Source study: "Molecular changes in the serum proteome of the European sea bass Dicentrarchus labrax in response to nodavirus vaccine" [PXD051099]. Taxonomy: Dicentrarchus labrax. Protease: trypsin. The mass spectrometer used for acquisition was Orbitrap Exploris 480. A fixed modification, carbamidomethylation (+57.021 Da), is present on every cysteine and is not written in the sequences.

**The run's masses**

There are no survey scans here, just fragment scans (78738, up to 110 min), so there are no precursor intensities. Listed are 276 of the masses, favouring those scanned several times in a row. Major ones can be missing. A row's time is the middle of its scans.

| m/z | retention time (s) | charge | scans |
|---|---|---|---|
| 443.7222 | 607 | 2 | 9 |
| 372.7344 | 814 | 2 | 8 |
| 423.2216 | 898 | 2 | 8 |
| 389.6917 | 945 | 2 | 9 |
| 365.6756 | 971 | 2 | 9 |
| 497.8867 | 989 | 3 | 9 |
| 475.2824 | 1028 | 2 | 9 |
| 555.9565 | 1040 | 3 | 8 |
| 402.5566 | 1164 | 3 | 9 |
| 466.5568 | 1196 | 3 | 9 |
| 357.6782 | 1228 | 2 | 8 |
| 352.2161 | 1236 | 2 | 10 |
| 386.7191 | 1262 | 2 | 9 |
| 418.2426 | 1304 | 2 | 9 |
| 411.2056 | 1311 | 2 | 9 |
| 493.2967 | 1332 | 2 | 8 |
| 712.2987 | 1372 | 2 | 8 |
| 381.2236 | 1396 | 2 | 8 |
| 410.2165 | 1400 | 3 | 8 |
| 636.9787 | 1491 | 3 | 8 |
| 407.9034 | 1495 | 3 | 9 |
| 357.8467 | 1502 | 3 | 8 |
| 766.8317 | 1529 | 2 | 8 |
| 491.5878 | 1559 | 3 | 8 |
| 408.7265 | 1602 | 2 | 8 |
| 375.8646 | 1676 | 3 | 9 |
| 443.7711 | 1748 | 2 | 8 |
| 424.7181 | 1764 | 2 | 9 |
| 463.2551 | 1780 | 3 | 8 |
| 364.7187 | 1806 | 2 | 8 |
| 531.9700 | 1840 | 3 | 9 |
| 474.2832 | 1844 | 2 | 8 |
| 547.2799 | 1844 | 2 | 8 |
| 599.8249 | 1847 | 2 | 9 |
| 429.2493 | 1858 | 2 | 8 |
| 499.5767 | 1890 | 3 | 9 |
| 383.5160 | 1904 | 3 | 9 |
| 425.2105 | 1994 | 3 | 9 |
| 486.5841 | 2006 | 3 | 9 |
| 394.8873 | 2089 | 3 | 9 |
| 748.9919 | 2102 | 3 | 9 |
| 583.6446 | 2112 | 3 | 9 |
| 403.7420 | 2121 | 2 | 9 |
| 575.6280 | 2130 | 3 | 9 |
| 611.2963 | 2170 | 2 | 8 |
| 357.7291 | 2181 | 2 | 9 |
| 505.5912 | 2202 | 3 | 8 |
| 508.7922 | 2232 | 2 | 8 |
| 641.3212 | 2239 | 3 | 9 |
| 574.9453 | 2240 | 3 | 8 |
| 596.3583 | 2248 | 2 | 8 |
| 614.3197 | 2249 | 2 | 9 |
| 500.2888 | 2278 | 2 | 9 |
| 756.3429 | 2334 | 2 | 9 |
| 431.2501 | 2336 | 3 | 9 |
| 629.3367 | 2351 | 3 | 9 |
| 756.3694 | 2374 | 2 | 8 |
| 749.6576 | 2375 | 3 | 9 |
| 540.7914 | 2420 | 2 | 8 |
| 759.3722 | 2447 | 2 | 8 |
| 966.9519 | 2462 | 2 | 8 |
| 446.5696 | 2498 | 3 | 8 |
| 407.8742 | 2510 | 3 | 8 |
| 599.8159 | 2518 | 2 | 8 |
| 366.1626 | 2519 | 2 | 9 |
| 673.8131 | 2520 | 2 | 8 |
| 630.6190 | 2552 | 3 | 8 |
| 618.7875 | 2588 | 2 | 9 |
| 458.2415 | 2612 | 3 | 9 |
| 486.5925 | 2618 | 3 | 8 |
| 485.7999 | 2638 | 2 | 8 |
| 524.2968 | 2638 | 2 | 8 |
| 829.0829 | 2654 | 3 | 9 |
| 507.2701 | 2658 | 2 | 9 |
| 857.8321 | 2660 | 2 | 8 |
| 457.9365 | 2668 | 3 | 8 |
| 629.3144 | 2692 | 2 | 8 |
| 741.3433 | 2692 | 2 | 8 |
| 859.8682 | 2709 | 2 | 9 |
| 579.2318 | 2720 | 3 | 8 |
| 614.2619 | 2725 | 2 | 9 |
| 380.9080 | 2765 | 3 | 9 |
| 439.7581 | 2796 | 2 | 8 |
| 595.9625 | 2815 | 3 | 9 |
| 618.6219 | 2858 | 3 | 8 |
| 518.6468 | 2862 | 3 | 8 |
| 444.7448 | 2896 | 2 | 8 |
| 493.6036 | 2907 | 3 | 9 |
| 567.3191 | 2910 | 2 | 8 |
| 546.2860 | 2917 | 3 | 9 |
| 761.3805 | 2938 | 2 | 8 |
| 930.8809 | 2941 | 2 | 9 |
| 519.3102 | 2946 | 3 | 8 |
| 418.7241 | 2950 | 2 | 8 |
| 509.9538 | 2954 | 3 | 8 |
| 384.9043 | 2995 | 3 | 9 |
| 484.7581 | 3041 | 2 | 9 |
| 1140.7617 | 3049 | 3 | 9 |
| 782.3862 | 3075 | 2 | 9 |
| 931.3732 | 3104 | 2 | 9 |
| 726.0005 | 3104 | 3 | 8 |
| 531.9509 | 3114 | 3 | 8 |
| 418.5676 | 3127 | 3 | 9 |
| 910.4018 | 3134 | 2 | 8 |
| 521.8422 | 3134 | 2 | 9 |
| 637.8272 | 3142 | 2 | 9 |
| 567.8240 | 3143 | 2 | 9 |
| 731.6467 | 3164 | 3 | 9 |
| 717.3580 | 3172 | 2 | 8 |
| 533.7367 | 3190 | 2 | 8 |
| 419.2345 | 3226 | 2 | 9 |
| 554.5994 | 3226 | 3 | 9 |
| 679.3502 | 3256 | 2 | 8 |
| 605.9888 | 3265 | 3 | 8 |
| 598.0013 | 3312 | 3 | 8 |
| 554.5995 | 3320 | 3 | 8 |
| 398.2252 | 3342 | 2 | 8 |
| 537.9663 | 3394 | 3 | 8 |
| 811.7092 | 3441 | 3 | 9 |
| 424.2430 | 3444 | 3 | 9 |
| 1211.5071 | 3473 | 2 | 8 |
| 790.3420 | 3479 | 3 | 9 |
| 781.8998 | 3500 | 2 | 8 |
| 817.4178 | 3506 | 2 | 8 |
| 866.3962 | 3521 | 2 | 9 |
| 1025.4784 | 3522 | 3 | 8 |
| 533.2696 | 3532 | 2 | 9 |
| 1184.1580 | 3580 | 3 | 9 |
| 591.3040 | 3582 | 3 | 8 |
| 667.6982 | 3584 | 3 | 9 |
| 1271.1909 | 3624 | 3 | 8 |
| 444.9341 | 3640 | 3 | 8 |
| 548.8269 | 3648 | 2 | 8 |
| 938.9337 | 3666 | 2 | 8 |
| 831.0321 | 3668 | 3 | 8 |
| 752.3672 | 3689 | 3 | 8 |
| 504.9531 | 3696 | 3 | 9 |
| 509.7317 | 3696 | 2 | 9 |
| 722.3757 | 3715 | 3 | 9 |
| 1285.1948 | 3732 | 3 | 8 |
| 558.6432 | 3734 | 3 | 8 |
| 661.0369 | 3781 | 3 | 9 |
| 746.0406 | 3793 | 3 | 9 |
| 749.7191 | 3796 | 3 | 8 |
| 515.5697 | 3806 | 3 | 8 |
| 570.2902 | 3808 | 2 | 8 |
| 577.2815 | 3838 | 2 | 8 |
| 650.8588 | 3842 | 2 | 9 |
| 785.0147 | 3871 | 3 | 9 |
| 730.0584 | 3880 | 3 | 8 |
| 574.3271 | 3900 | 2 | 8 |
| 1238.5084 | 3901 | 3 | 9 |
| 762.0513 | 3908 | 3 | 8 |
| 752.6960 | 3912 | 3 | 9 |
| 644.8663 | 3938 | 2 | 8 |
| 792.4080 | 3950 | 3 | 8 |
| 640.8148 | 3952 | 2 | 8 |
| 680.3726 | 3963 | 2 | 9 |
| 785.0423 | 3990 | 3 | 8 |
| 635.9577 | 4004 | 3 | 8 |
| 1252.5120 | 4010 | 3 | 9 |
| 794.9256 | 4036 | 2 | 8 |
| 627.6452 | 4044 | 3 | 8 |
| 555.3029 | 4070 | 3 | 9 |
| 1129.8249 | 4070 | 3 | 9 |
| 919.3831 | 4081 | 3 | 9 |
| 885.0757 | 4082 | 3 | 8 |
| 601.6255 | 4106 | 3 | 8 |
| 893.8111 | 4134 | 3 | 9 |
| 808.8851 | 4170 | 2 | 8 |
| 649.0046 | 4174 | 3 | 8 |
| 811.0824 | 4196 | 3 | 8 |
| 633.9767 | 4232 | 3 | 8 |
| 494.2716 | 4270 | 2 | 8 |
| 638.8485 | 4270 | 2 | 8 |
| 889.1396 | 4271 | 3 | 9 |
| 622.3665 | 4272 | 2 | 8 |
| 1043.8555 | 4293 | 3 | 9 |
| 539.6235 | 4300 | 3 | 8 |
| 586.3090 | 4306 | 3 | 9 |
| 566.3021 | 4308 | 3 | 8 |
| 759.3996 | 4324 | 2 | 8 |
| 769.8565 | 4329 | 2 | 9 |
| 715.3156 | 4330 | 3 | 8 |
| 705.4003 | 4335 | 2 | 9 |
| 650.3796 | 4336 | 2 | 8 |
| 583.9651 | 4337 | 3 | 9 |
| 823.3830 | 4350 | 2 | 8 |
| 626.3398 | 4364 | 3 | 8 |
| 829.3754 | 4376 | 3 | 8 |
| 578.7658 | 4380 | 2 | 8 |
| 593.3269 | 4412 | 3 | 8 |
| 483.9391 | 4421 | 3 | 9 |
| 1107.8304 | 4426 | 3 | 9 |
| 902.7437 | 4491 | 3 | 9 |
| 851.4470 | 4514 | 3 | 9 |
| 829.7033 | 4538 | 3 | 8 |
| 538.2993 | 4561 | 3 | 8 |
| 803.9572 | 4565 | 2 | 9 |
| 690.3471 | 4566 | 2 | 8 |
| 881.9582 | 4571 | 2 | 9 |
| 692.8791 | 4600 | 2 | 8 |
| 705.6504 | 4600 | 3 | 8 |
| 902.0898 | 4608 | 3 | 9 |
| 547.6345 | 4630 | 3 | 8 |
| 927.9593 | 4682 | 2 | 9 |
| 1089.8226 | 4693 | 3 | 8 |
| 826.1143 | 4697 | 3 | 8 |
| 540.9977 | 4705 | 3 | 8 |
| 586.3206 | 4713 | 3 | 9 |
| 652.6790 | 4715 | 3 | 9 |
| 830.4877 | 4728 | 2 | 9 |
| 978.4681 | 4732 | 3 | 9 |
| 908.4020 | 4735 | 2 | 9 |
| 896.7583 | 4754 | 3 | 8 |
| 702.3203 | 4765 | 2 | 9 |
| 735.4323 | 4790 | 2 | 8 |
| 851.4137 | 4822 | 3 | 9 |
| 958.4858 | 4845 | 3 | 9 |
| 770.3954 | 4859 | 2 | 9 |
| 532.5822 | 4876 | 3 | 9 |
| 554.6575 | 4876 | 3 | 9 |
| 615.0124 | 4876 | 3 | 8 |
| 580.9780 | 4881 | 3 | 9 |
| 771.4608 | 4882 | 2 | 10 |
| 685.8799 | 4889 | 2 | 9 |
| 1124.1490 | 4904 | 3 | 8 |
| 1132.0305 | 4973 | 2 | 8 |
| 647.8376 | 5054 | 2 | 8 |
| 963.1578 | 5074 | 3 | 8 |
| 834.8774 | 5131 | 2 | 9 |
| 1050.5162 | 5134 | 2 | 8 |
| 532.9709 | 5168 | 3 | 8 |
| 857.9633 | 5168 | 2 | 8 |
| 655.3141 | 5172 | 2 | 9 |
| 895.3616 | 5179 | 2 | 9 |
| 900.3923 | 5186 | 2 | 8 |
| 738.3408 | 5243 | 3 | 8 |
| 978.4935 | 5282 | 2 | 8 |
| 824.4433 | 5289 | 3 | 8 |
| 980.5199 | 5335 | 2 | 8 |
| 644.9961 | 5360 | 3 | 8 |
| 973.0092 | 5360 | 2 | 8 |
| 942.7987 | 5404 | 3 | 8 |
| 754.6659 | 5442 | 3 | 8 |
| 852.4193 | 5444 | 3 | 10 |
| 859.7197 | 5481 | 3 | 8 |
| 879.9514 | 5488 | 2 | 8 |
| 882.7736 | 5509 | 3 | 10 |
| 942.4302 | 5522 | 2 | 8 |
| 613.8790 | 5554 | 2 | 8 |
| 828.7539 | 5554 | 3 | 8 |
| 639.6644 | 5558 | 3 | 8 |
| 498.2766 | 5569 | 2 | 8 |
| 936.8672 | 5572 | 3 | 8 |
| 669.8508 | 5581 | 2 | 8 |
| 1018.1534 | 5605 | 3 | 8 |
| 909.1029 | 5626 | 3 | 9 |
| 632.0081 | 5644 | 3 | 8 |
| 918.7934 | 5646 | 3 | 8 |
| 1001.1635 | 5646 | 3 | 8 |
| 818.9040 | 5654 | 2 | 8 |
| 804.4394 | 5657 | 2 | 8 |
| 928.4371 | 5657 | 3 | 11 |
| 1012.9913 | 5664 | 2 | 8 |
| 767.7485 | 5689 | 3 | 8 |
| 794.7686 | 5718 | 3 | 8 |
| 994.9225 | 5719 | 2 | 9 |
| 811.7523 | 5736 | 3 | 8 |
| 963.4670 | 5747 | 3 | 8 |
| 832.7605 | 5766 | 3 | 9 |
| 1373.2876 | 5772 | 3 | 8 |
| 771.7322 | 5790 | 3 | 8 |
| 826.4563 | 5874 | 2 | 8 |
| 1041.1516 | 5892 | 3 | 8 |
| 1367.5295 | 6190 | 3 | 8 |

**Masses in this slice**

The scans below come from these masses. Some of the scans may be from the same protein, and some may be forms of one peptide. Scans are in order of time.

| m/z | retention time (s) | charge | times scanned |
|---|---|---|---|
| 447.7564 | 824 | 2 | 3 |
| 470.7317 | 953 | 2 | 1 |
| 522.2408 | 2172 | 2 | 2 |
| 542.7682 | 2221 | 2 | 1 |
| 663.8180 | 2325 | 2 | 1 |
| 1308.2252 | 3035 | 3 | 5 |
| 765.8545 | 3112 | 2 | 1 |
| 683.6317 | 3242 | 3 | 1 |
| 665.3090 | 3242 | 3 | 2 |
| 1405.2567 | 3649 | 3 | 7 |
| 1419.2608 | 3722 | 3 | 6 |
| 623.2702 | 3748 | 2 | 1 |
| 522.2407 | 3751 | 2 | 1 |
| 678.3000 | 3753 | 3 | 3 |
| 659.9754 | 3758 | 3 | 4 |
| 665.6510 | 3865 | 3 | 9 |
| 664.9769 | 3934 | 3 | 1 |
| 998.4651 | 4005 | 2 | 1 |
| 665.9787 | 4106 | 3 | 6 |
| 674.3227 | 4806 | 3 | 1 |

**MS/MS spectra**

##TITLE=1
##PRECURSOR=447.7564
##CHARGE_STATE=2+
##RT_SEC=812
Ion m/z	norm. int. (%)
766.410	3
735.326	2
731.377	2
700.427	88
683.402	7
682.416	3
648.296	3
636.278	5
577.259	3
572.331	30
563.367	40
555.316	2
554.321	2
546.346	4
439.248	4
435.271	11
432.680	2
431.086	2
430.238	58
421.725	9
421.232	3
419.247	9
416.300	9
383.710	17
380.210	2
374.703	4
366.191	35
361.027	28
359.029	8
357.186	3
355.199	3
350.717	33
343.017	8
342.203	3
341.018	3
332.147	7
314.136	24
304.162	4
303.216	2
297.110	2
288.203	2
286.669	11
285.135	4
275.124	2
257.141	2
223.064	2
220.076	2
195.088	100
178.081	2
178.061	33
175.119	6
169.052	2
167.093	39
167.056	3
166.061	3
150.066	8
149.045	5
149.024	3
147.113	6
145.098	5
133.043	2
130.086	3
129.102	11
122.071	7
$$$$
Ions assigned: 147.113 y1 +K, 303.216 y2 +R, 416.300 y3 +L, 563.367 y4 +F, 700.427 y5 +H, 350.717 y5^2, 419.247 y6^2 +H, 195.088 b2 +GH, 332.147 b3 +H, 374.703 b6^2 +FLR, 129.102 y1-H2O, 130.086 y1-NH3, 546.346 y4-NH3, 683.402 y5-NH3, 342.203 y5-NH3^2, 314.136 b3-H2O, 731.377 b6-NH3, 366.191 b6-NH3^2, 167.093 a2, 439.248 precursor-NH3^2, 257.141 internal-HF-CO, 275.124 internal-HH, 285.135 internal-HF, 554.321 internal-HFLR
Peptide: GHHFLRK, very strong
Source protein: Hemopexin (D5A7I0)

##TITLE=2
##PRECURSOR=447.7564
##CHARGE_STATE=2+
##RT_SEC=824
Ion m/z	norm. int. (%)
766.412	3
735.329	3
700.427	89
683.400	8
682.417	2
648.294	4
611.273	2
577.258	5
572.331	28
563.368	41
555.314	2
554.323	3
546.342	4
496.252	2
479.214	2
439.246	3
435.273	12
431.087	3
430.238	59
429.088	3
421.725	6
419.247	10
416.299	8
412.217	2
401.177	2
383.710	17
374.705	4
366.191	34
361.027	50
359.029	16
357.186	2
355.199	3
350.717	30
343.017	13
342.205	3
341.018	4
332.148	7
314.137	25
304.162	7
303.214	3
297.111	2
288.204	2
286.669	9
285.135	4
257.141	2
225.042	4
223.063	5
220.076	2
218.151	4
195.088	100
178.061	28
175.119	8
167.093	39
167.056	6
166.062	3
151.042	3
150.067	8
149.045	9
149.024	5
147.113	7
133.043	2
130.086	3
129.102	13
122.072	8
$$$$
The same precursor as scan 1 and at about the same time. The peaks in common include that scan's b6^2, y1, y2, y3, y4, y5, y5^2 and y6^2.
Ions assigned: 147.113 y1 +K, 303.214 y2 +R, 416.299 y3 +L, 563.368 y4 +F, 700.427 y5 +H, 350.717 y5^2, 419.247 y6^2 +H, 195.088 b2 +GH, 332.148 b3 +H, 479.214 b4 +F, 374.705 b6^2 +LR, 129.102 y1-H2O, 130.086 y1-NH3, 546.342 y4-NH3, 683.400 y5-NH3, 342.205 y5-NH3^2, 314.137 b3-H2O, 366.191 b6-NH3^2, 167.093 a2, 439.246 precursor-NH3^2, 257.141 internal-HF-CO, 285.135 internal-HF, 554.323 internal-HFLR
Peptide: GHHFLRK, very strong
Source protein: Hemopexin (D5A7I0)

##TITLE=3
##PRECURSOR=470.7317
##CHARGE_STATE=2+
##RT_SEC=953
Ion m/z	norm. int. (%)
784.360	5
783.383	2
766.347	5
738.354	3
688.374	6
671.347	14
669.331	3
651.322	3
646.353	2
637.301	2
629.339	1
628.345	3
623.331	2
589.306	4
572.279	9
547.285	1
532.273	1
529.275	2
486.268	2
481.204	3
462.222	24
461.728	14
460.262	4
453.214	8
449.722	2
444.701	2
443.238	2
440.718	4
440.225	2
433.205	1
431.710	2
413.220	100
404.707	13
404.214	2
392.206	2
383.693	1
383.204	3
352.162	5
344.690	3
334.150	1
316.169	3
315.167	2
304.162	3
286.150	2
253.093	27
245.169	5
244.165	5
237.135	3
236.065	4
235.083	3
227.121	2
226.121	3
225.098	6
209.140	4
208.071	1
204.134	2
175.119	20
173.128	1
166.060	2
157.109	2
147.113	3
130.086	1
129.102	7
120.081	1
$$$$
Ions assigned: 175.119 y1 +R, 304.162 y2 +E, 460.262 y3 +R, 589.306 y4 +E, 688.374 y5 +V, 344.690 y5^2, 413.220 y6^2 +H, 253.093 b2 +DH, 352.162 b3 +V, 481.204 b4 +E, 637.301 b5 +R, 766.347 b6 +E, 157.109 y1-H2O, 286.150 y2-H2O, 443.238 y3-NH3, 572.279 y4-NH3, 671.347 y5-NH3, 404.214 y6-H2O^2, 404.707 y6-NH3^2, 235.083 b2-H2O, 334.150 b3-H2O, 225.098 a2, 738.354 a6, 461.728 precursor-H2O^2, 462.222 precursor-NH3^2, 209.140 internal-HV-CO, 237.135 internal-HV
Peptide: DHVERER, very strong
Source protein: Hemopexin (D5A7I0)

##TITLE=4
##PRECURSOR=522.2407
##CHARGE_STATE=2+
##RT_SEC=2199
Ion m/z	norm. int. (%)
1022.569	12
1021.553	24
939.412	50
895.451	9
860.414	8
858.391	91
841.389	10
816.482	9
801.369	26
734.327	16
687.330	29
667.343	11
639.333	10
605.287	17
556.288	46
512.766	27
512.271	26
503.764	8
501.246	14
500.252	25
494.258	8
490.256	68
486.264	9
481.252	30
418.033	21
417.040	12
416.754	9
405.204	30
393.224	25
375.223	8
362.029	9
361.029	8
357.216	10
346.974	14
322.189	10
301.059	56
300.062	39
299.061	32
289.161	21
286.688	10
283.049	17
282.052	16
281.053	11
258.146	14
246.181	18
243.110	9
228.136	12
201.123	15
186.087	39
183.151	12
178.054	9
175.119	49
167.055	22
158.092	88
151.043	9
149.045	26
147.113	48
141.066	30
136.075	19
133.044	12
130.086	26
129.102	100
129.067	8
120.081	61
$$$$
Ions assigned: 175.119 y1 +R, 322.189 y2 +F, 393.224 y3 +A, 556.288 y4 +Y, 687.330 y5 +M, 801.369 y6 +N, 858.391 y7 +G, 186.087 b2 +NA, 243.110 b3 +G, 158.092 a2, 120.081 imm. F, 136.075 imm. Y
Peptide: NAGNMYAFR, very strong
Source protein: Hemopexin (D5A7I0)

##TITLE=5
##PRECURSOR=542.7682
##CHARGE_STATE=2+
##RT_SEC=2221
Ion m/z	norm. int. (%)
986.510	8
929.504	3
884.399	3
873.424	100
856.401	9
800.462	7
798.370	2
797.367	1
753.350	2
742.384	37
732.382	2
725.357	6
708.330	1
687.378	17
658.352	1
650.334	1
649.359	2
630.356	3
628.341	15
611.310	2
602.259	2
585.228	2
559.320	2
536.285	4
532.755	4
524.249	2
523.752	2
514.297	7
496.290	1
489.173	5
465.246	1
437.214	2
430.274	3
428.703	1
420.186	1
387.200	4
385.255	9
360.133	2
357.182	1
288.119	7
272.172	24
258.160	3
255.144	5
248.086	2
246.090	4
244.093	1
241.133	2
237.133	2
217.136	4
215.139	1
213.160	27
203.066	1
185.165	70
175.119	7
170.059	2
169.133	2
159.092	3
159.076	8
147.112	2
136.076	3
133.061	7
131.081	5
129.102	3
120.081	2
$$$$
Ions assigned: 133.061 y1 +N, 248.086 y2 +D, 237.133 b2 +VH, 465.246 b4 +LD, 536.285 b5 +A, 649.359 b6 +I
Peptide: VHLDAITSDN, moderate
Source protein: Hemopexin (D5A7I0), if the peptide is right

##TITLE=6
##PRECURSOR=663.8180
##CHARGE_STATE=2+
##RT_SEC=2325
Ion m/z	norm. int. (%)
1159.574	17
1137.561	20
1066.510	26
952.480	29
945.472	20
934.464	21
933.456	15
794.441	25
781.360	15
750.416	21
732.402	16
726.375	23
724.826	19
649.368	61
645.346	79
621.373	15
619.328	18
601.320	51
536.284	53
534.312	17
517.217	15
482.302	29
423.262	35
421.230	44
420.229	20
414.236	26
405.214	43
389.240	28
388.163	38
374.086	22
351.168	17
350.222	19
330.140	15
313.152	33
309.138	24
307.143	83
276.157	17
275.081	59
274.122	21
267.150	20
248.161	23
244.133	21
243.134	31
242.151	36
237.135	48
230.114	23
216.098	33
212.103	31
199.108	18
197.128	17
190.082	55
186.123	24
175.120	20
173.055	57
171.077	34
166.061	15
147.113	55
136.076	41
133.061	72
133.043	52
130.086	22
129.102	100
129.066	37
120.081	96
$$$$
Ions assigned: 133.061 y1 +N, 190.082 y2 +G, 237.135 b2 +VH, 350.222 b3 +L, 536.284 b5 +DA, 649.368 b6 +I, 750.416 b7 +T, 952.480 b9 +SD, 1066.510 b10 +N, 1137.561 b11 +A, 173.055 y2-NH3, 732.402 b7-H2O, 934.464 b9-H2O, 621.373 a6
Peptide: VHLDAITSDNAGN, very strong
Source protein: Hemopexin (D5A7I0)

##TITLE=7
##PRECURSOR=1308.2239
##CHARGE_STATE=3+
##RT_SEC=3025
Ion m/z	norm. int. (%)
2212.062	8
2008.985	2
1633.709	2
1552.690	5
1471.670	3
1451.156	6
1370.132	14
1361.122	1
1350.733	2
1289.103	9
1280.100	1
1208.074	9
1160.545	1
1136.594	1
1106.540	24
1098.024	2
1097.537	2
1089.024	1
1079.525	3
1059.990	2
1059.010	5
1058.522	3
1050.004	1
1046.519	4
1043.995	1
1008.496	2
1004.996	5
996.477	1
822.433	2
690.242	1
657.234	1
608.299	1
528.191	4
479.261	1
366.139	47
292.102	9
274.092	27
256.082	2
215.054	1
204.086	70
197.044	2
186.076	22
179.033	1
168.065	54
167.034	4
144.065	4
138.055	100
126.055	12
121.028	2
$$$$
Ions assigned: 479.261 y4, 608.299 y5 +E, 822.433 y7 +TI, 1008.496 y9 +AD, 1136.594 y10 +K, 1350.733 y12 +TL, 138.055 oxonium HexNAc fragment, 144.065 oxonium HexNAc fragment, 168.065 oxonium HexNAc-2H2O, 186.076 oxonium HexNAc-H2O, 204.086 oxonium HexNAc, 274.092 oxonium NeuAc-H2O, 292.102 oxonium NeuAc, 366.139 oxonium HexHexNAc, 528.191 oxonium Hex2HexNAc, 657.234 oxonium HexHexNAcNeuAc, 1004.996 Y0^2, 1106.540 Y1^2, 1208.074 Y2^2, 1289.103 Y3^2, 1370.132 Y4^2, 1451.156 Y5^2, 2008.985 Y0, 2212.062 Y1
Peptide: KDEGN[+1913.6770]DTLKADTIENAFK, strong
Source protein: Hemopexin (D5A7I0)

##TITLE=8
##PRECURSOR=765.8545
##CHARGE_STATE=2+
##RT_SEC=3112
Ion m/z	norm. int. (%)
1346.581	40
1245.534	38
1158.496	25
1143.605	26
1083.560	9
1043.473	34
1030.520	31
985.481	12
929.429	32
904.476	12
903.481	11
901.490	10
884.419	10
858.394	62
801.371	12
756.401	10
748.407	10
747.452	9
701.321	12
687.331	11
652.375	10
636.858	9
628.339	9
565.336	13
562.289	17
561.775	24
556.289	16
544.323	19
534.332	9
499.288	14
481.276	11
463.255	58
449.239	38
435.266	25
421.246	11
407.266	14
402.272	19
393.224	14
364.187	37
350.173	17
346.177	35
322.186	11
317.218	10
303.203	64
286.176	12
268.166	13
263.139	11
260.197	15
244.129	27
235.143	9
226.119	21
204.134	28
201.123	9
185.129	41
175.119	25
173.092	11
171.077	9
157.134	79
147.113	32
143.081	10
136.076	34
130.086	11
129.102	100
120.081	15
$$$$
Relative to scan 4, the neutral mass is about 487.23 Da heavier. The peaks in common include that scan's y1, y2, y3, y4, y5, y6 and y7.
Ions assigned: 175.119 y1 +R, 322.186 y2 +F, 393.224 y3 +A, 556.289 y4 +Y, 687.331 y5 +M, 801.371 y6 +N, 858.394 y7 +G, 929.429 y8 +A, 1043.473 y9 +N, 1158.496 y10 +D, 1245.534 y11 +S, 1346.581 y12 +T, 185.129 b2 +AI, 286.176 b3 +T, 268.166 b3-H2O, 157.134 a2, 120.081 imm. F, 136.076 imm. Y
Peptide: AITSDNAGNMYAFR, very strong
Source protein: Hemopexin (D5A7I0)

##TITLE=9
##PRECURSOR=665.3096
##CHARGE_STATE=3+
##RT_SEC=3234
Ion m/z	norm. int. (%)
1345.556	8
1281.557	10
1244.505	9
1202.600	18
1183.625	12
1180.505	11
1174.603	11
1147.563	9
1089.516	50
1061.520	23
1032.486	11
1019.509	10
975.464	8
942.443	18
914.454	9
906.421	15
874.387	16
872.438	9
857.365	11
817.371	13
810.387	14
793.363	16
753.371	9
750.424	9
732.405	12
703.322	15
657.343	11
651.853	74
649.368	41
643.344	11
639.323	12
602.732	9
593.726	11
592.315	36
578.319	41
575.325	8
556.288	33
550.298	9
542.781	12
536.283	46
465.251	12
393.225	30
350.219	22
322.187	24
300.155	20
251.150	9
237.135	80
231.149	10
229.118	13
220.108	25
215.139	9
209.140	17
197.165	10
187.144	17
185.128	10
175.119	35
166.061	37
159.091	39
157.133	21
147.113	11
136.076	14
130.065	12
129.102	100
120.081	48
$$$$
Relative to scan 8, the neutral mass is about 463.21 Da heavier. Shared peaks include scan 8's y1, y2, y3 and y4.
Ions assigned: 175.119 y1 +R, 322.187 y2 +F, 393.225 y3 +A, 556.288 y4 +Y, 703.322 y5 +M[+15.9949], 817.371 y6 +N, 874.387 y7 +G, 1244.505 y11, 1345.556 y12 +T, 237.135 b2 +VH, 350.219 b3 +L, 465.251 b4 +D, 536.283 b5 +A, 649.368 b6 +I, 639.323 y5-CH4SO, 753.371 y6-CH4SO, 810.387 y7-CH4SO, 857.365 y7-NH3, 1180.505 y11-CH4SO, 1281.557 y12-CH4SO, 732.405 b7-H2O, 209.140 a2, 300.155 internal-LDA, 120.081 imm. F, 136.076 imm. Y
Peptide: VHLDAITSDN[-17.0265]AGNM[+15.9949]YAFR, moderate
Source protein: Hemopexin (D5A7I0), if the peptide is right

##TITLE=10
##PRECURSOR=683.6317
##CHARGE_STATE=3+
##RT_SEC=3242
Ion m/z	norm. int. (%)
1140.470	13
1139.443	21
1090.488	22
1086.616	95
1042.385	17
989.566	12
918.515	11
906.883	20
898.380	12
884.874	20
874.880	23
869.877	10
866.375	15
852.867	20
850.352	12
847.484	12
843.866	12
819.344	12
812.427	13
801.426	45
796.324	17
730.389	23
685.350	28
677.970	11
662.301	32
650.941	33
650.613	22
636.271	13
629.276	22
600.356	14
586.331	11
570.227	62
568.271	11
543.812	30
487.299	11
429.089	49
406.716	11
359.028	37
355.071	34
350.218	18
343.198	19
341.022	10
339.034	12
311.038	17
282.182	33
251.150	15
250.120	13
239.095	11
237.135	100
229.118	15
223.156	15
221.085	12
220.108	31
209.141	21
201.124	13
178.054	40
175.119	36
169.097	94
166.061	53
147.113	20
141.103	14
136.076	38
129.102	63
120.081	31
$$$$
Ions assigned: nothing assigned
Peptide: no confident match

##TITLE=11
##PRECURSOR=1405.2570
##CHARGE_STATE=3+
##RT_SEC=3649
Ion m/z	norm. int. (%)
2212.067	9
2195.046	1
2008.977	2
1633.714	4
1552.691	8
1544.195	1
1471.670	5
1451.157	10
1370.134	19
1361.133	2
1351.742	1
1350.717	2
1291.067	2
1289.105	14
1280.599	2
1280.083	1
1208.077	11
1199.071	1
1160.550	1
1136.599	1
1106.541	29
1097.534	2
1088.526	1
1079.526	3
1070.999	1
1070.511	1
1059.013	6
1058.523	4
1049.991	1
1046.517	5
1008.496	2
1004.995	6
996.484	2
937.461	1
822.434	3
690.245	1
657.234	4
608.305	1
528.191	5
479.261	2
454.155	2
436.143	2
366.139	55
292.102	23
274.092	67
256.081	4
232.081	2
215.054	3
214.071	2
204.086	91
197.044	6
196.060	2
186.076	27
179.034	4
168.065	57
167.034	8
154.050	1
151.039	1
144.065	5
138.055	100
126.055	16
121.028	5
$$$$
Ions assigned: 479.261 y4, 608.305 y5 +E, 822.434 y7 +TI, 937.461 y8 +D, 1008.496 y9 +A, 1136.599 y10 +K, 1350.717 y12 +TL, 138.055 oxonium HexNAc fragment, 144.065 oxonium HexNAc fragment, 168.065 oxonium HexNAc-2H2O, 186.076 oxonium HexNAc-H2O, 204.086 oxonium HexNAc, 274.092 oxonium NeuAc-H2O, 292.102 oxonium NeuAc, 366.139 oxonium HexHexNAc, 528.191 oxonium Hex2HexNAc, 657.234 oxonium HexHexNAcNeuAc, 1004.995 Y0^2, 1106.541 Y1^2, 1208.077 Y2^2, 1289.105 Y3^2, 1370.134 Y4^2, 1451.157 Y5^2, 2008.977 Y0, 2212.067 Y1
Peptide: KDEGN[+2204.7724]DTLKADTIENAFK, strong
Source protein: Hemopexin (D5A7I0)

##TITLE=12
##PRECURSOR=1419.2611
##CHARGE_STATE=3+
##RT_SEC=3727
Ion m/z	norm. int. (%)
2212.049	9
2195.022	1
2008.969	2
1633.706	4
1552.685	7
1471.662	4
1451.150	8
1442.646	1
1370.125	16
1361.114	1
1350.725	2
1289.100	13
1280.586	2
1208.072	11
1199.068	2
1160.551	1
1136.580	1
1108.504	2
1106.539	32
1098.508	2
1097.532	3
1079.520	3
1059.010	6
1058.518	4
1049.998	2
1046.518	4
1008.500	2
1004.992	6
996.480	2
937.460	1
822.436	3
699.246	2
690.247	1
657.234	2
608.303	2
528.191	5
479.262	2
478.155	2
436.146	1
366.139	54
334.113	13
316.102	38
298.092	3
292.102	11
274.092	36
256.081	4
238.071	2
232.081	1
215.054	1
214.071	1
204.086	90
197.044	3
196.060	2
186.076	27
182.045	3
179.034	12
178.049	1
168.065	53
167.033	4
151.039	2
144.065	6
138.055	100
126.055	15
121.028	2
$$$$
Ions assigned: 479.262 y4, 608.303 y5 +E, 822.436 y7 +TI, 937.460 y8 +D, 1008.500 y9 +A, 1350.725 y12 +TLK, 138.055 oxonium HexNAc fragment, 144.065 oxonium HexNAc fragment, 168.065 oxonium HexNAc-2H2O, 186.076 oxonium HexNAc-H2O, 204.086 oxonium HexNAc, 274.092 oxonium NeuAc-H2O, 292.102 oxonium NeuAc, 366.139 oxonium HexHexNAc, 528.191 oxonium Hex2HexNAc, 657.234 oxonium HexHexNAcNeuAc, 1004.992 Y0^2, 1106.539 Y1^2, 1208.072 Y2^2, 1289.100 Y3^2, 1370.125 Y4^2, 1451.150 Y5^2, 2008.969 Y0, 2212.049 Y1
Peptide: KDEGN[+2245.7990]DTLKADTIENAFK picked at isotope +1, strong
Source protein: Hemopexin (D5A7I0)

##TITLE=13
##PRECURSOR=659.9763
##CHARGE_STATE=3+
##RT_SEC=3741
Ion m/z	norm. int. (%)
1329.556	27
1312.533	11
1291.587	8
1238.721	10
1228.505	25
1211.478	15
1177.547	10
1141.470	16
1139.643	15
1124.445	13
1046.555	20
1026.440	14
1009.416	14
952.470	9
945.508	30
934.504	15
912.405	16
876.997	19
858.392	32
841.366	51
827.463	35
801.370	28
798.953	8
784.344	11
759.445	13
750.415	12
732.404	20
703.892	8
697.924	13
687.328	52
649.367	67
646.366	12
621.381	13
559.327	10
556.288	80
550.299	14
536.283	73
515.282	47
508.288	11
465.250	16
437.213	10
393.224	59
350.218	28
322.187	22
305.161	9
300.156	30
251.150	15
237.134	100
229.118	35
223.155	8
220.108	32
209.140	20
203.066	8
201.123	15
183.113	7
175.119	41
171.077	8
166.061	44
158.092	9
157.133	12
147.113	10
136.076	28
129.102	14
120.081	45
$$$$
Ions assigned: 175.119 y1 +R, 322.187 y2 +F, 393.224 y3 +A, 556.288 y4 +Y, 687.328 y5 +M, 801.370 y6 +N, 858.392 y7 +G, 1026.440 y9 +N[-17.0265]A, 1141.470 y10 +D, 1228.505 y11 +S, 1329.556 y12 +T, 237.134 b2 +VH, 350.218 b3 +L, 465.250 b4 +D, 536.283 b5 +A, 649.367 b6 +I, 750.415 b7 +T, 952.470 b9 +SD, 1177.547 b12 +N[-17.0265]AG, 1291.587 b13 +N, 158.092 y1-NH3, 305.161 y2-NH3, 784.344 y6-NH3, 841.366 y7-NH3, 912.405 y8-NH3, 1009.416 y9-NH3, 1124.445 y10-NH3, 1211.478 y11-NH3, 1312.533 y12-NH3, 732.404 b7-H2O, 209.140 a2, 508.288 a5, 201.123 internal-LD-CO, 203.066 internal-SD, 223.155 internal-HL-CO, 229.118 internal-LD, 251.150 internal-HL, 300.156 internal-LDA, 437.213 internal-HLDA, 120.081 imm. F, 136.076 imm. Y
Peptide: VHLDAITSDN[-17.0265]AGNMYAFR, very weak; else VHLDAITSDNAGN[-17.0265]MYAFR, very weak
Localization is not certain.
Source protein: Hemopexin (D5A7I0), if the peptide is right

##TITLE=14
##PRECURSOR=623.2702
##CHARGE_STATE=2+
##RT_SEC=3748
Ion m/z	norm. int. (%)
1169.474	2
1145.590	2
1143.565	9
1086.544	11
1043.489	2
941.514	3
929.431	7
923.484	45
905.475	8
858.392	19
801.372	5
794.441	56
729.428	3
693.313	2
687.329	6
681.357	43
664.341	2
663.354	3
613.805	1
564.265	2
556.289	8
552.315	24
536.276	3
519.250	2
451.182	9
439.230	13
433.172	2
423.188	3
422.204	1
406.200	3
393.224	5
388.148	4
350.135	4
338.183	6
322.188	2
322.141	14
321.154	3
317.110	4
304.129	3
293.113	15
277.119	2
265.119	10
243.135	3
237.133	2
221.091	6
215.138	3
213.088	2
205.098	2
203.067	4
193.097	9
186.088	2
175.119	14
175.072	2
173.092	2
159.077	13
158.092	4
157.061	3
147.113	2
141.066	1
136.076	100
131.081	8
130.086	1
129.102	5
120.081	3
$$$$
Against scan 4, the neutral mass is about 202.06 Da heavier. Shared peaks include that scan's y1, y2, y3, y4, y5, y6 and y7. Moved by the same mass: scan 4's b2 to 388.148 (b4 here).
Ions assigned: 175.119 y1 +R, 322.188 y2 +F, 393.224 y3 +A, 556.289 y4 +Y, 687.329 y5 +M, 801.372 y6 +N, 858.392 y7 +G, 929.431 y8 +A, 203.067 b2 +SD, 317.110 b3 +N, 388.148 b4 +A, 158.092 y1-NH3, 175.072 a2, 120.081 imm. F, 136.076 imm. Y
Peptide: SDNAGNMYAFR, very strong
Source protein: Hemopexin (D5A7I0)

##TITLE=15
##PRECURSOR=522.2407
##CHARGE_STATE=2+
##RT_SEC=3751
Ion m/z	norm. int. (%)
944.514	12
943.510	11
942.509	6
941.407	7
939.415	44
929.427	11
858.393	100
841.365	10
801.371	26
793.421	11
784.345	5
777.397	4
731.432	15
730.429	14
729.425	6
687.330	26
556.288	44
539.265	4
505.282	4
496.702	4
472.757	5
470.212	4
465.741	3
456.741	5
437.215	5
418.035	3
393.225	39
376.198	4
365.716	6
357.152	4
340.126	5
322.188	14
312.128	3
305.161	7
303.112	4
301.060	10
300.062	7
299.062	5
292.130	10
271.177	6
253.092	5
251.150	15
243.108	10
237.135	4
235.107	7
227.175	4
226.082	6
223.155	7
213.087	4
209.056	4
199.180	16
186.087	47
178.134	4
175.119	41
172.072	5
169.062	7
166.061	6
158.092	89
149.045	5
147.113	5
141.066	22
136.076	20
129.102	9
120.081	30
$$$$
Same precursor as scan 4, but 26 min later. Shared peaks include that scan's b3, y1, y2, y3, y4, y5, y6 and y7.
Ions assigned: 175.119 y1 +R, 322.188 y2 +F, 393.225 y3 +A, 556.288 y4 +Y, 687.330 y5 +M, 801.371 y6 +N, 858.393 y7 +G, 929.427 y8 +A, 186.087 b2 +NA, 243.108 b3 +G, 357.152 b4 +N, 305.161 y2-NH3, 376.198 y3-NH3, 539.265 y4-NH3, 784.345 y6-NH3, 841.365 y7-NH3, 169.062 b2-NH3, 226.082 b3-NH3, 340.126 b4-NH3, 158.092 a2, 172.072 internal-GN, 235.107 internal-YA, 303.112 internal-GNM, 120.081 imm. F, 136.076 imm. Y
Peptide: NAGNMYAFR, very strong
Source protein: Hemopexin (D5A7I0)

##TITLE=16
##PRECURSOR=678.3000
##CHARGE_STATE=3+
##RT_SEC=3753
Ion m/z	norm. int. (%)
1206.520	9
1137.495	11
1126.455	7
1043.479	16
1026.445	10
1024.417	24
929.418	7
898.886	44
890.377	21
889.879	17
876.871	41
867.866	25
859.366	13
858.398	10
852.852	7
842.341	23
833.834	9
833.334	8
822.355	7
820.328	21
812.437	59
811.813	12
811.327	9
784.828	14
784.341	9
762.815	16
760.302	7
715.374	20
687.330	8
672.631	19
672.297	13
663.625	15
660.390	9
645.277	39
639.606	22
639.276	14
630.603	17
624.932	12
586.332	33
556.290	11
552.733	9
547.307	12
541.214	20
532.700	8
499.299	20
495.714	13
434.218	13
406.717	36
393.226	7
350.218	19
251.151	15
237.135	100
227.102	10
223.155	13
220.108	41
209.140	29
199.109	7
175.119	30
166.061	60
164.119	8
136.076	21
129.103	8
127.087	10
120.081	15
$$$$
Compared with scan 8, the neutral mass is about 502.18 Da heavier. Shared peaks include that scan's y1, y3, y4, y5, y7 and y9.
Ions assigned: 175.119 y1 +R, 393.226 y3 +AF, 556.290 y4 +Y, 687.330 y5 +M, 858.398 y7 +GN, 1043.479 y9 +NA, 784.828 y14^2, 842.341 y15^2 +D, 898.886 y16^2 +L, 645.277 y17^3 +H, 237.135 b2 +VH, 350.218 b3 +L, 495.714 b9^2, 552.733 b10^2 +N, 784.341 y6-NH3, 1026.445 y9-NH3, 833.334 y15-H2O^2, 833.834 y15-NH3^2, 889.879 y16-H2O^2, 890.377 y16-NH3^2, 209.140 a2, 672.297 precursor-H2O^3, 672.631 precursor-NH3^3, 120.081 imm. F, 136.076 imm. Y
Peptide: VHLDAITSDNAGNMYAFR + a calcium ion in place of two protons (+37.947 Da) (site open), strong
Source protein: Hemopexin (D5A7I0)

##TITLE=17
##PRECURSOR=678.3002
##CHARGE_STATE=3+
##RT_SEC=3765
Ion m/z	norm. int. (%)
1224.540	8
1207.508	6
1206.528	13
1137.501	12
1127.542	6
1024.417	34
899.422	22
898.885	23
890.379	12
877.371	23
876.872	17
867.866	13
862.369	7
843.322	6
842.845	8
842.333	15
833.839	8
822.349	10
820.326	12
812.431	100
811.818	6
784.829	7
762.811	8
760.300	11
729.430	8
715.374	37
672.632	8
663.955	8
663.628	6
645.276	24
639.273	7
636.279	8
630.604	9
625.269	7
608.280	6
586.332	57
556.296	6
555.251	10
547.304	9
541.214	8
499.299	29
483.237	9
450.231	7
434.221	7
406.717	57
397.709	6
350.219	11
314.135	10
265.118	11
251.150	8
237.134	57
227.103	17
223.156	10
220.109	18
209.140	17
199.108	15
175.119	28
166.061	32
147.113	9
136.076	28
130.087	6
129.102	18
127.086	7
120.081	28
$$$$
Ions assigned: 175.119 y1 +R, 784.829 y14^2, 842.333 y15^2 +D, 898.885 y16^2 +L, 645.276 y17^3 +H, 237.134 b2 +VH, 350.219 b3 +L, 890.379 y16-NH3^2, 209.140 a2, 672.632 precursor-NH3^3, 120.081 imm. F, 136.076 imm. Y
Peptide: VHLDAITSDNAGNMYAFR, carrying a calcium ion in place of two protons (+37.947 Da) at an undetermined site, weak
Source protein: Hemopexin (D5A7I0), if the peptide is right

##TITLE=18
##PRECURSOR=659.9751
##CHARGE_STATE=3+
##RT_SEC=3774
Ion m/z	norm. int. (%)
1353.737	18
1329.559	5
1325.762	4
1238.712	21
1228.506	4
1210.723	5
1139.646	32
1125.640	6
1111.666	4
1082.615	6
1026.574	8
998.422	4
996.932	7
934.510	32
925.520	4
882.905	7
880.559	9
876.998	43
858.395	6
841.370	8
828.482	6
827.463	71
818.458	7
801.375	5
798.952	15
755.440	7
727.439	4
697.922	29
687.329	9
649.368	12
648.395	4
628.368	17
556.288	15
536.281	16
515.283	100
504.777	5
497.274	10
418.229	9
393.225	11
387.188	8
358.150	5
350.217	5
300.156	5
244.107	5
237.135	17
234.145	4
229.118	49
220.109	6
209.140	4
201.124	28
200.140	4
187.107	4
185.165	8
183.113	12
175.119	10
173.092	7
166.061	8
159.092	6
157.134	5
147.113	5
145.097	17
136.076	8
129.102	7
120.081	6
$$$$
Ions assigned: nothing assigned
Peptide: no reliable match

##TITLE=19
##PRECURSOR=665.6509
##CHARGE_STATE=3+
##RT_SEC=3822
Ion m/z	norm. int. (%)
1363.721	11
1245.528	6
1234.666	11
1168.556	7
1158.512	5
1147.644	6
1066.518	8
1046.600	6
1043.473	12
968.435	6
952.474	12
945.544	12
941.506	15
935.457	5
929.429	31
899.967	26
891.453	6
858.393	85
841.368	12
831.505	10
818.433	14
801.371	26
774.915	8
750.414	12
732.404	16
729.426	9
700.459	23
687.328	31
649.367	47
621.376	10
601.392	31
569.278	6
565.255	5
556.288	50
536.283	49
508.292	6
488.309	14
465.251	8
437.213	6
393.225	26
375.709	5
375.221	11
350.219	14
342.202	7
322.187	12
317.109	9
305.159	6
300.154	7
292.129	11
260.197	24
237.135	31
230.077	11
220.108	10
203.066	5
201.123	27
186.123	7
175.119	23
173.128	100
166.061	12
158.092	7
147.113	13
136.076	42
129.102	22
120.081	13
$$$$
Against scan 16, this peptide measures about 37.95 Da lighter. Recurring here: scan 16's b2, b3, y1, y3, y4, y5, y7 and y9.
Ions assigned: 175.119 y1 +R, 322.187 y2 +F, 393.225 y3 +A, 556.288 y4 +Y, 687.328 y5 +M, 801.371 y6 +N, 858.393 y7 +G, 929.429 y8 +A, 1043.473 y9 +N, 1245.528 y11 +SD, 237.135 b2 +VH, 350.219 b3 +L, 536.283 b5 +DA, 649.367 b6 +I, 750.414 b7 +T, 375.709 b7^2, 952.474 b9 +SD, 1066.518 b10 +N, 569.278 b11^2 +A, 158.092 y1-NH3, 305.159 y2-NH3, 841.368 y7-NH3, 732.404 b7-H2O, 621.376 a6, 203.066 internal-SD, 230.077 internal-DN, 300.154 internal-LDA, 317.109 internal-SDN, 437.213 internal-HLDA, 120.081 imm. F, 136.076 imm. Y
Peptide: VHLDAITSDNAGNMYAFR, very strong
Source protein: Hemopexin (D5A7I0)

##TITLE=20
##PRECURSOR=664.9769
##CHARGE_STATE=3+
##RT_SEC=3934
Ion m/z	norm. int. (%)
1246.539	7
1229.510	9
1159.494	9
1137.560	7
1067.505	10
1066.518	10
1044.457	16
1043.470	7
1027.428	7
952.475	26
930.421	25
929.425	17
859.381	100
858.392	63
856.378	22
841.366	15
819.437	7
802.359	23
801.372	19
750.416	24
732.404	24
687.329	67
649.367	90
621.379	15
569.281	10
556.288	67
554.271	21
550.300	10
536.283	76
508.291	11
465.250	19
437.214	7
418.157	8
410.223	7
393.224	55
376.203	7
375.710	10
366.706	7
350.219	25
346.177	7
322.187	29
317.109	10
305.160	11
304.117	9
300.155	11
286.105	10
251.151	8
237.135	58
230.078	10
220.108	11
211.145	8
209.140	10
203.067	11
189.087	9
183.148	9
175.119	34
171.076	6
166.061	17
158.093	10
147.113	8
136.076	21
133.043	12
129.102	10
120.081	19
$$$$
Ions assigned: nothing assigned
Peptide: none found

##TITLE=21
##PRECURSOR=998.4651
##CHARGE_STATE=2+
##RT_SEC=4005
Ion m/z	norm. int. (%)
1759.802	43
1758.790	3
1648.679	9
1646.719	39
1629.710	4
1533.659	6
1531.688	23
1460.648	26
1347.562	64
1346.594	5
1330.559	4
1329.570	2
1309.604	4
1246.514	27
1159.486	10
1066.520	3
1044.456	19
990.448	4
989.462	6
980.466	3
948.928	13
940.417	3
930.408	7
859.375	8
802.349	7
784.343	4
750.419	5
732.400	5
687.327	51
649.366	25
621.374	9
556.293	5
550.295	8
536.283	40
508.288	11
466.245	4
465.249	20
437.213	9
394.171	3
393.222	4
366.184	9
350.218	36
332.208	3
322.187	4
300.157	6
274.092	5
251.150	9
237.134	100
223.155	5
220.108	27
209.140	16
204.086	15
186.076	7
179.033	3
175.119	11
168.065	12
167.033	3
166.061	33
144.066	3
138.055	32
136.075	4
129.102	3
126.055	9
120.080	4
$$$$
Compared with scan 19, this peptide measures about 0.98 Da heavier. Recurring here: scan 19's b6, b7, b10, y1, y2, y3, y4 and y5. Shifted by that mass: scan 19's y6 to 802.349, y7 to 859.375, y8 to 930.408, y9 to 1044.456, y11 to 1246.514.
Ions assigned: 175.119 y1 +R, 322.187 y2 +F, 393.222 y3 +A, 556.293 y4 +Y, 687.327 y5 +M, 802.349 y6 +N[+0.9840], 859.375 y7 +G, 930.408 y8 +A, 1044.456 y9 +N, 1159.486 y10 +D, 1246.514 y11 +S, 1347.562 y12 +T, 1460.648 y13 +I, 1531.688 y14 +A, 1646.719 y15 +D, 1759.802 y16 +L, 948.928 y17^2 +H, 237.134 b2 +VH, 350.218 b3 +L, 465.249 b4 +D, 536.283 b5 +A, 649.366 b6 +I, 750.419 b7 +T, 1066.520 b10 +SDN, 1309.604 b13 +AGN[+0.9840], 1329.570 y12-H2O, 940.417 y17-NH3^2, 332.208 b3-H2O, 732.400 b7-H2O, 209.140 a2, 508.288 a5, 621.374 a6, 989.462 precursor-H2O^2, 223.155 internal-HL-CO, 251.150 internal-HL, 300.157 internal-LDA, 437.213 internal-HLDA, 120.080 imm. F, 136.075 imm. Y
Peptide: VHLDAITSDNAGN[+0.9840]MYAFR, very strong
Source protein: Hemopexin (D5A7I0)

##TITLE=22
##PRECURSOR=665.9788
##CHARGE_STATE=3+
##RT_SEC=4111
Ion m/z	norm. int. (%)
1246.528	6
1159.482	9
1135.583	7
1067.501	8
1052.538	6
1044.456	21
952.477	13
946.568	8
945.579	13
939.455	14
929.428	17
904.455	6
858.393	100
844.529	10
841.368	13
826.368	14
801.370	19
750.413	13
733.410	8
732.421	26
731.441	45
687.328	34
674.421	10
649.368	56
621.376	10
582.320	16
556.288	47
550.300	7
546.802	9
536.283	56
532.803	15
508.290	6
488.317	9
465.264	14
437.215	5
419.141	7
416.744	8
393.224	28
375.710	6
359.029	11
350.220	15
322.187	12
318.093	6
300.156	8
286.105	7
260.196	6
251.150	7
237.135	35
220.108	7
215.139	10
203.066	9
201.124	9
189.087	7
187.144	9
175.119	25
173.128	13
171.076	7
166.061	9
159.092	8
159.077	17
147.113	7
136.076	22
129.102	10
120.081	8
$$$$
Same neutral mass as scan 21, in a different charge state, but 2 min later. A modification may sit on another residue here, which would move the fragments between the two sites. Shared peaks include scan 21's b7, y1, y2, y3, y4, y5, y9 and y10.
Ions assigned: 175.119 y1 +R, 322.187 y2 +F, 393.224 y3 +A, 556.288 y4 +Y, 687.328 y5 +M, 801.370 y6 +N, 858.393 y7 +G, 929.428 y8 +A, 1044.456 y9 +N[+0.9840], 1159.482 y10 +D, 237.135 b2 +VH, 350.220 b3 +L, 536.283 b5 +DA, 649.368 b6 +I, 750.413 b7 +T, 375.710 b7^2, 952.477 b9 +SD, 1067.501 b10 +N[+0.9840], 841.368 y7-NH3, 508.290 a5, 621.376 a6, 171.076 internal-TS-H2O, 187.144 internal-IT-CO, 189.087 internal-TS, 203.066 internal-SD, 215.139 internal-IT, 251.150 internal-HL, 300.156 internal-LDA, 318.093 internal-SDN[+0.9840], 419.141 internal-TSDN[+0.9840], 437.215 internal-HLDA, 120.081 imm. F, 136.076 imm. Y
Peptide: VHLDAITSDN[+0.9840]AGNMYAFR, very strong
Source protein: Hemopexin (D5A7I0)

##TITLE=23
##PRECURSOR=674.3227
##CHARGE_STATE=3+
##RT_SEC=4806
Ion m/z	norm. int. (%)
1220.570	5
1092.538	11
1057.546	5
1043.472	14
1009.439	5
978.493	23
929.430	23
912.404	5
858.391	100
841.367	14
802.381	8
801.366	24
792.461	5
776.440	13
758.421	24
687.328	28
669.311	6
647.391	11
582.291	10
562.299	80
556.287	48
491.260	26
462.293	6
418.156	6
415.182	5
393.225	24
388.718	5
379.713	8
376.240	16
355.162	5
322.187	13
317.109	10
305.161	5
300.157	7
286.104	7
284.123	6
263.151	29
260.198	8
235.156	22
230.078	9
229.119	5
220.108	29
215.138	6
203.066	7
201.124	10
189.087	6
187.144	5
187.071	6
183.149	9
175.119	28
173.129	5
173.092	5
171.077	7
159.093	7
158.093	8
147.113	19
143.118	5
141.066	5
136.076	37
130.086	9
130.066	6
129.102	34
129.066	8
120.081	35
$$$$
Compared with scan 19, this peptide measures about 26.02 Da heavier. The peaks in common include scan 19's y2, y3, y4, y5, y6, y7, y8 and y9. Moved by the same mass, divided by the ion's charge: that scan's b2 to 263.151, b3 to 376.240, b5 to 562.299, b7 to 776.440, b7^2 to 388.718.
Ions assigned: 175.119 y1 +R, 322.187 y2 +F, 393.225 y3 +A, 556.287 y4 +Y, 687.328 y5 +M, 801.366 y6 +N, 858.391 y7 +G, 929.430 y8 +A, 1043.472 y9 +N, 263.151 b2 +[+26.0157]-VH, 376.240 b3 +L, 491.260 b4 +D, 562.299 b5 +A, 776.440 b7 +IT, 388.718 b7^2, 978.493 b9 +SD, 1092.538 b10 +N, 582.291 b11^2 +A, 158.093 y1-NH3, 305.161 y2-NH3, 841.367 y7-NH3, 912.404 y8-NH3, 758.421 b7-H2O, 379.713 b7-H2O^2, 235.156 a2, 129.066 internal-AG, 171.077 internal-TS-H2O, 187.071 internal-DA, 187.144 internal-IT-CO, 189.087 internal-TS, 201.124 internal-LD-CO, 203.066 internal-SD, 215.138 internal-IT, 229.119 internal-LD, 230.078 internal-DN, 300.157 internal-LDA, 317.109 internal-SDN, 418.156 internal-TSDN, 120.081 imm. F, 136.076 imm. Y
Peptide: [+26.0157]-VHLDAITSDNAGNMYAFR, strong
Source protein: Hemopexin (D5A7I0)

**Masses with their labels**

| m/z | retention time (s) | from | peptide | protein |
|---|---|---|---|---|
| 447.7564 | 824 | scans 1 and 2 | GHHFLRK | Hemopexin (D5A7I0) |
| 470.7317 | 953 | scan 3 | DHVERER | Hemopexin (D5A7I0) |
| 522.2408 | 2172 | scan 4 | NAGNMYAFR | Hemopexin (D5A7I0) |
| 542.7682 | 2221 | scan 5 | VHLDAITSDN (uncertain) | Hemopexin (D5A7I0), if the peptide is right |
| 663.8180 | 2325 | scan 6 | VHLDAITSDNAGN | Hemopexin (D5A7I0) |
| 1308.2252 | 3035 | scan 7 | KDEGN[+1913.6770]DTLKADTIENAFK | Hemopexin (D5A7I0) |
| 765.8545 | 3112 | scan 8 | AITSDNAGNMYAFR | Hemopexin (D5A7I0) |
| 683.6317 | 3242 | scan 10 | unknown | - |
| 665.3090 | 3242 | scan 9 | VHLDAITSDN[-17.0265]AGNM[+15.9949]YAFR (uncertain) | Hemopexin (D5A7I0), if the peptide is right |
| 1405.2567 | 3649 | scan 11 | KDEGN[+2204.7724]DTLKADTIENAFK | Hemopexin (D5A7I0) |
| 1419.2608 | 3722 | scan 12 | KDEGN[+2245.7990]DTLKADTIENAFK picked at isotope +1 | Hemopexin (D5A7I0) |
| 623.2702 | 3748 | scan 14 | SDNAGNMYAFR | Hemopexin (D5A7I0) |
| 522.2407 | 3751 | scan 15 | NAGNMYAFR | Hemopexin (D5A7I0) |
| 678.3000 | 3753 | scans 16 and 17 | VHLDAITSDNAGNMYAFR with a calcium ion in place of two protons (+37.947 Da) (unlocalised) | Hemopexin (D5A7I0) |
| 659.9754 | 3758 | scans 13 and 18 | VHLDAITSDN[-17.0265]AGNMYAFR (only a guess) | Hemopexin (D5A7I0), if the peptide is right |
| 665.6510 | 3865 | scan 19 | VHLDAITSDNAGNMYAFR | Hemopexin (D5A7I0) |
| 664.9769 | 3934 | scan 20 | unknown | - |
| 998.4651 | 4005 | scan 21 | VHLDAITSDNAGN[+0.9840]MYAFR | Hemopexin (D5A7I0) |
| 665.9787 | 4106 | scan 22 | VHLDAITSDN[+0.9840]AGNMYAFR | Hemopexin (D5A7I0) |
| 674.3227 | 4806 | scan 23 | [+26.0157]-VHLDAITSDNAGNMYAFR | Hemopexin (D5A7I0) |

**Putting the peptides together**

- Scans 1, 2, 3, 4, 6, 7, 8, 11, 12, 14, 15, 16, 19, 21, 22 and 23: 8 peptides of Hemopexin (D5A7I0). These scans cover residues 231-237 and 241-282 of its 427 residues. Scans 5, 9, 13 and 17 may belong here too.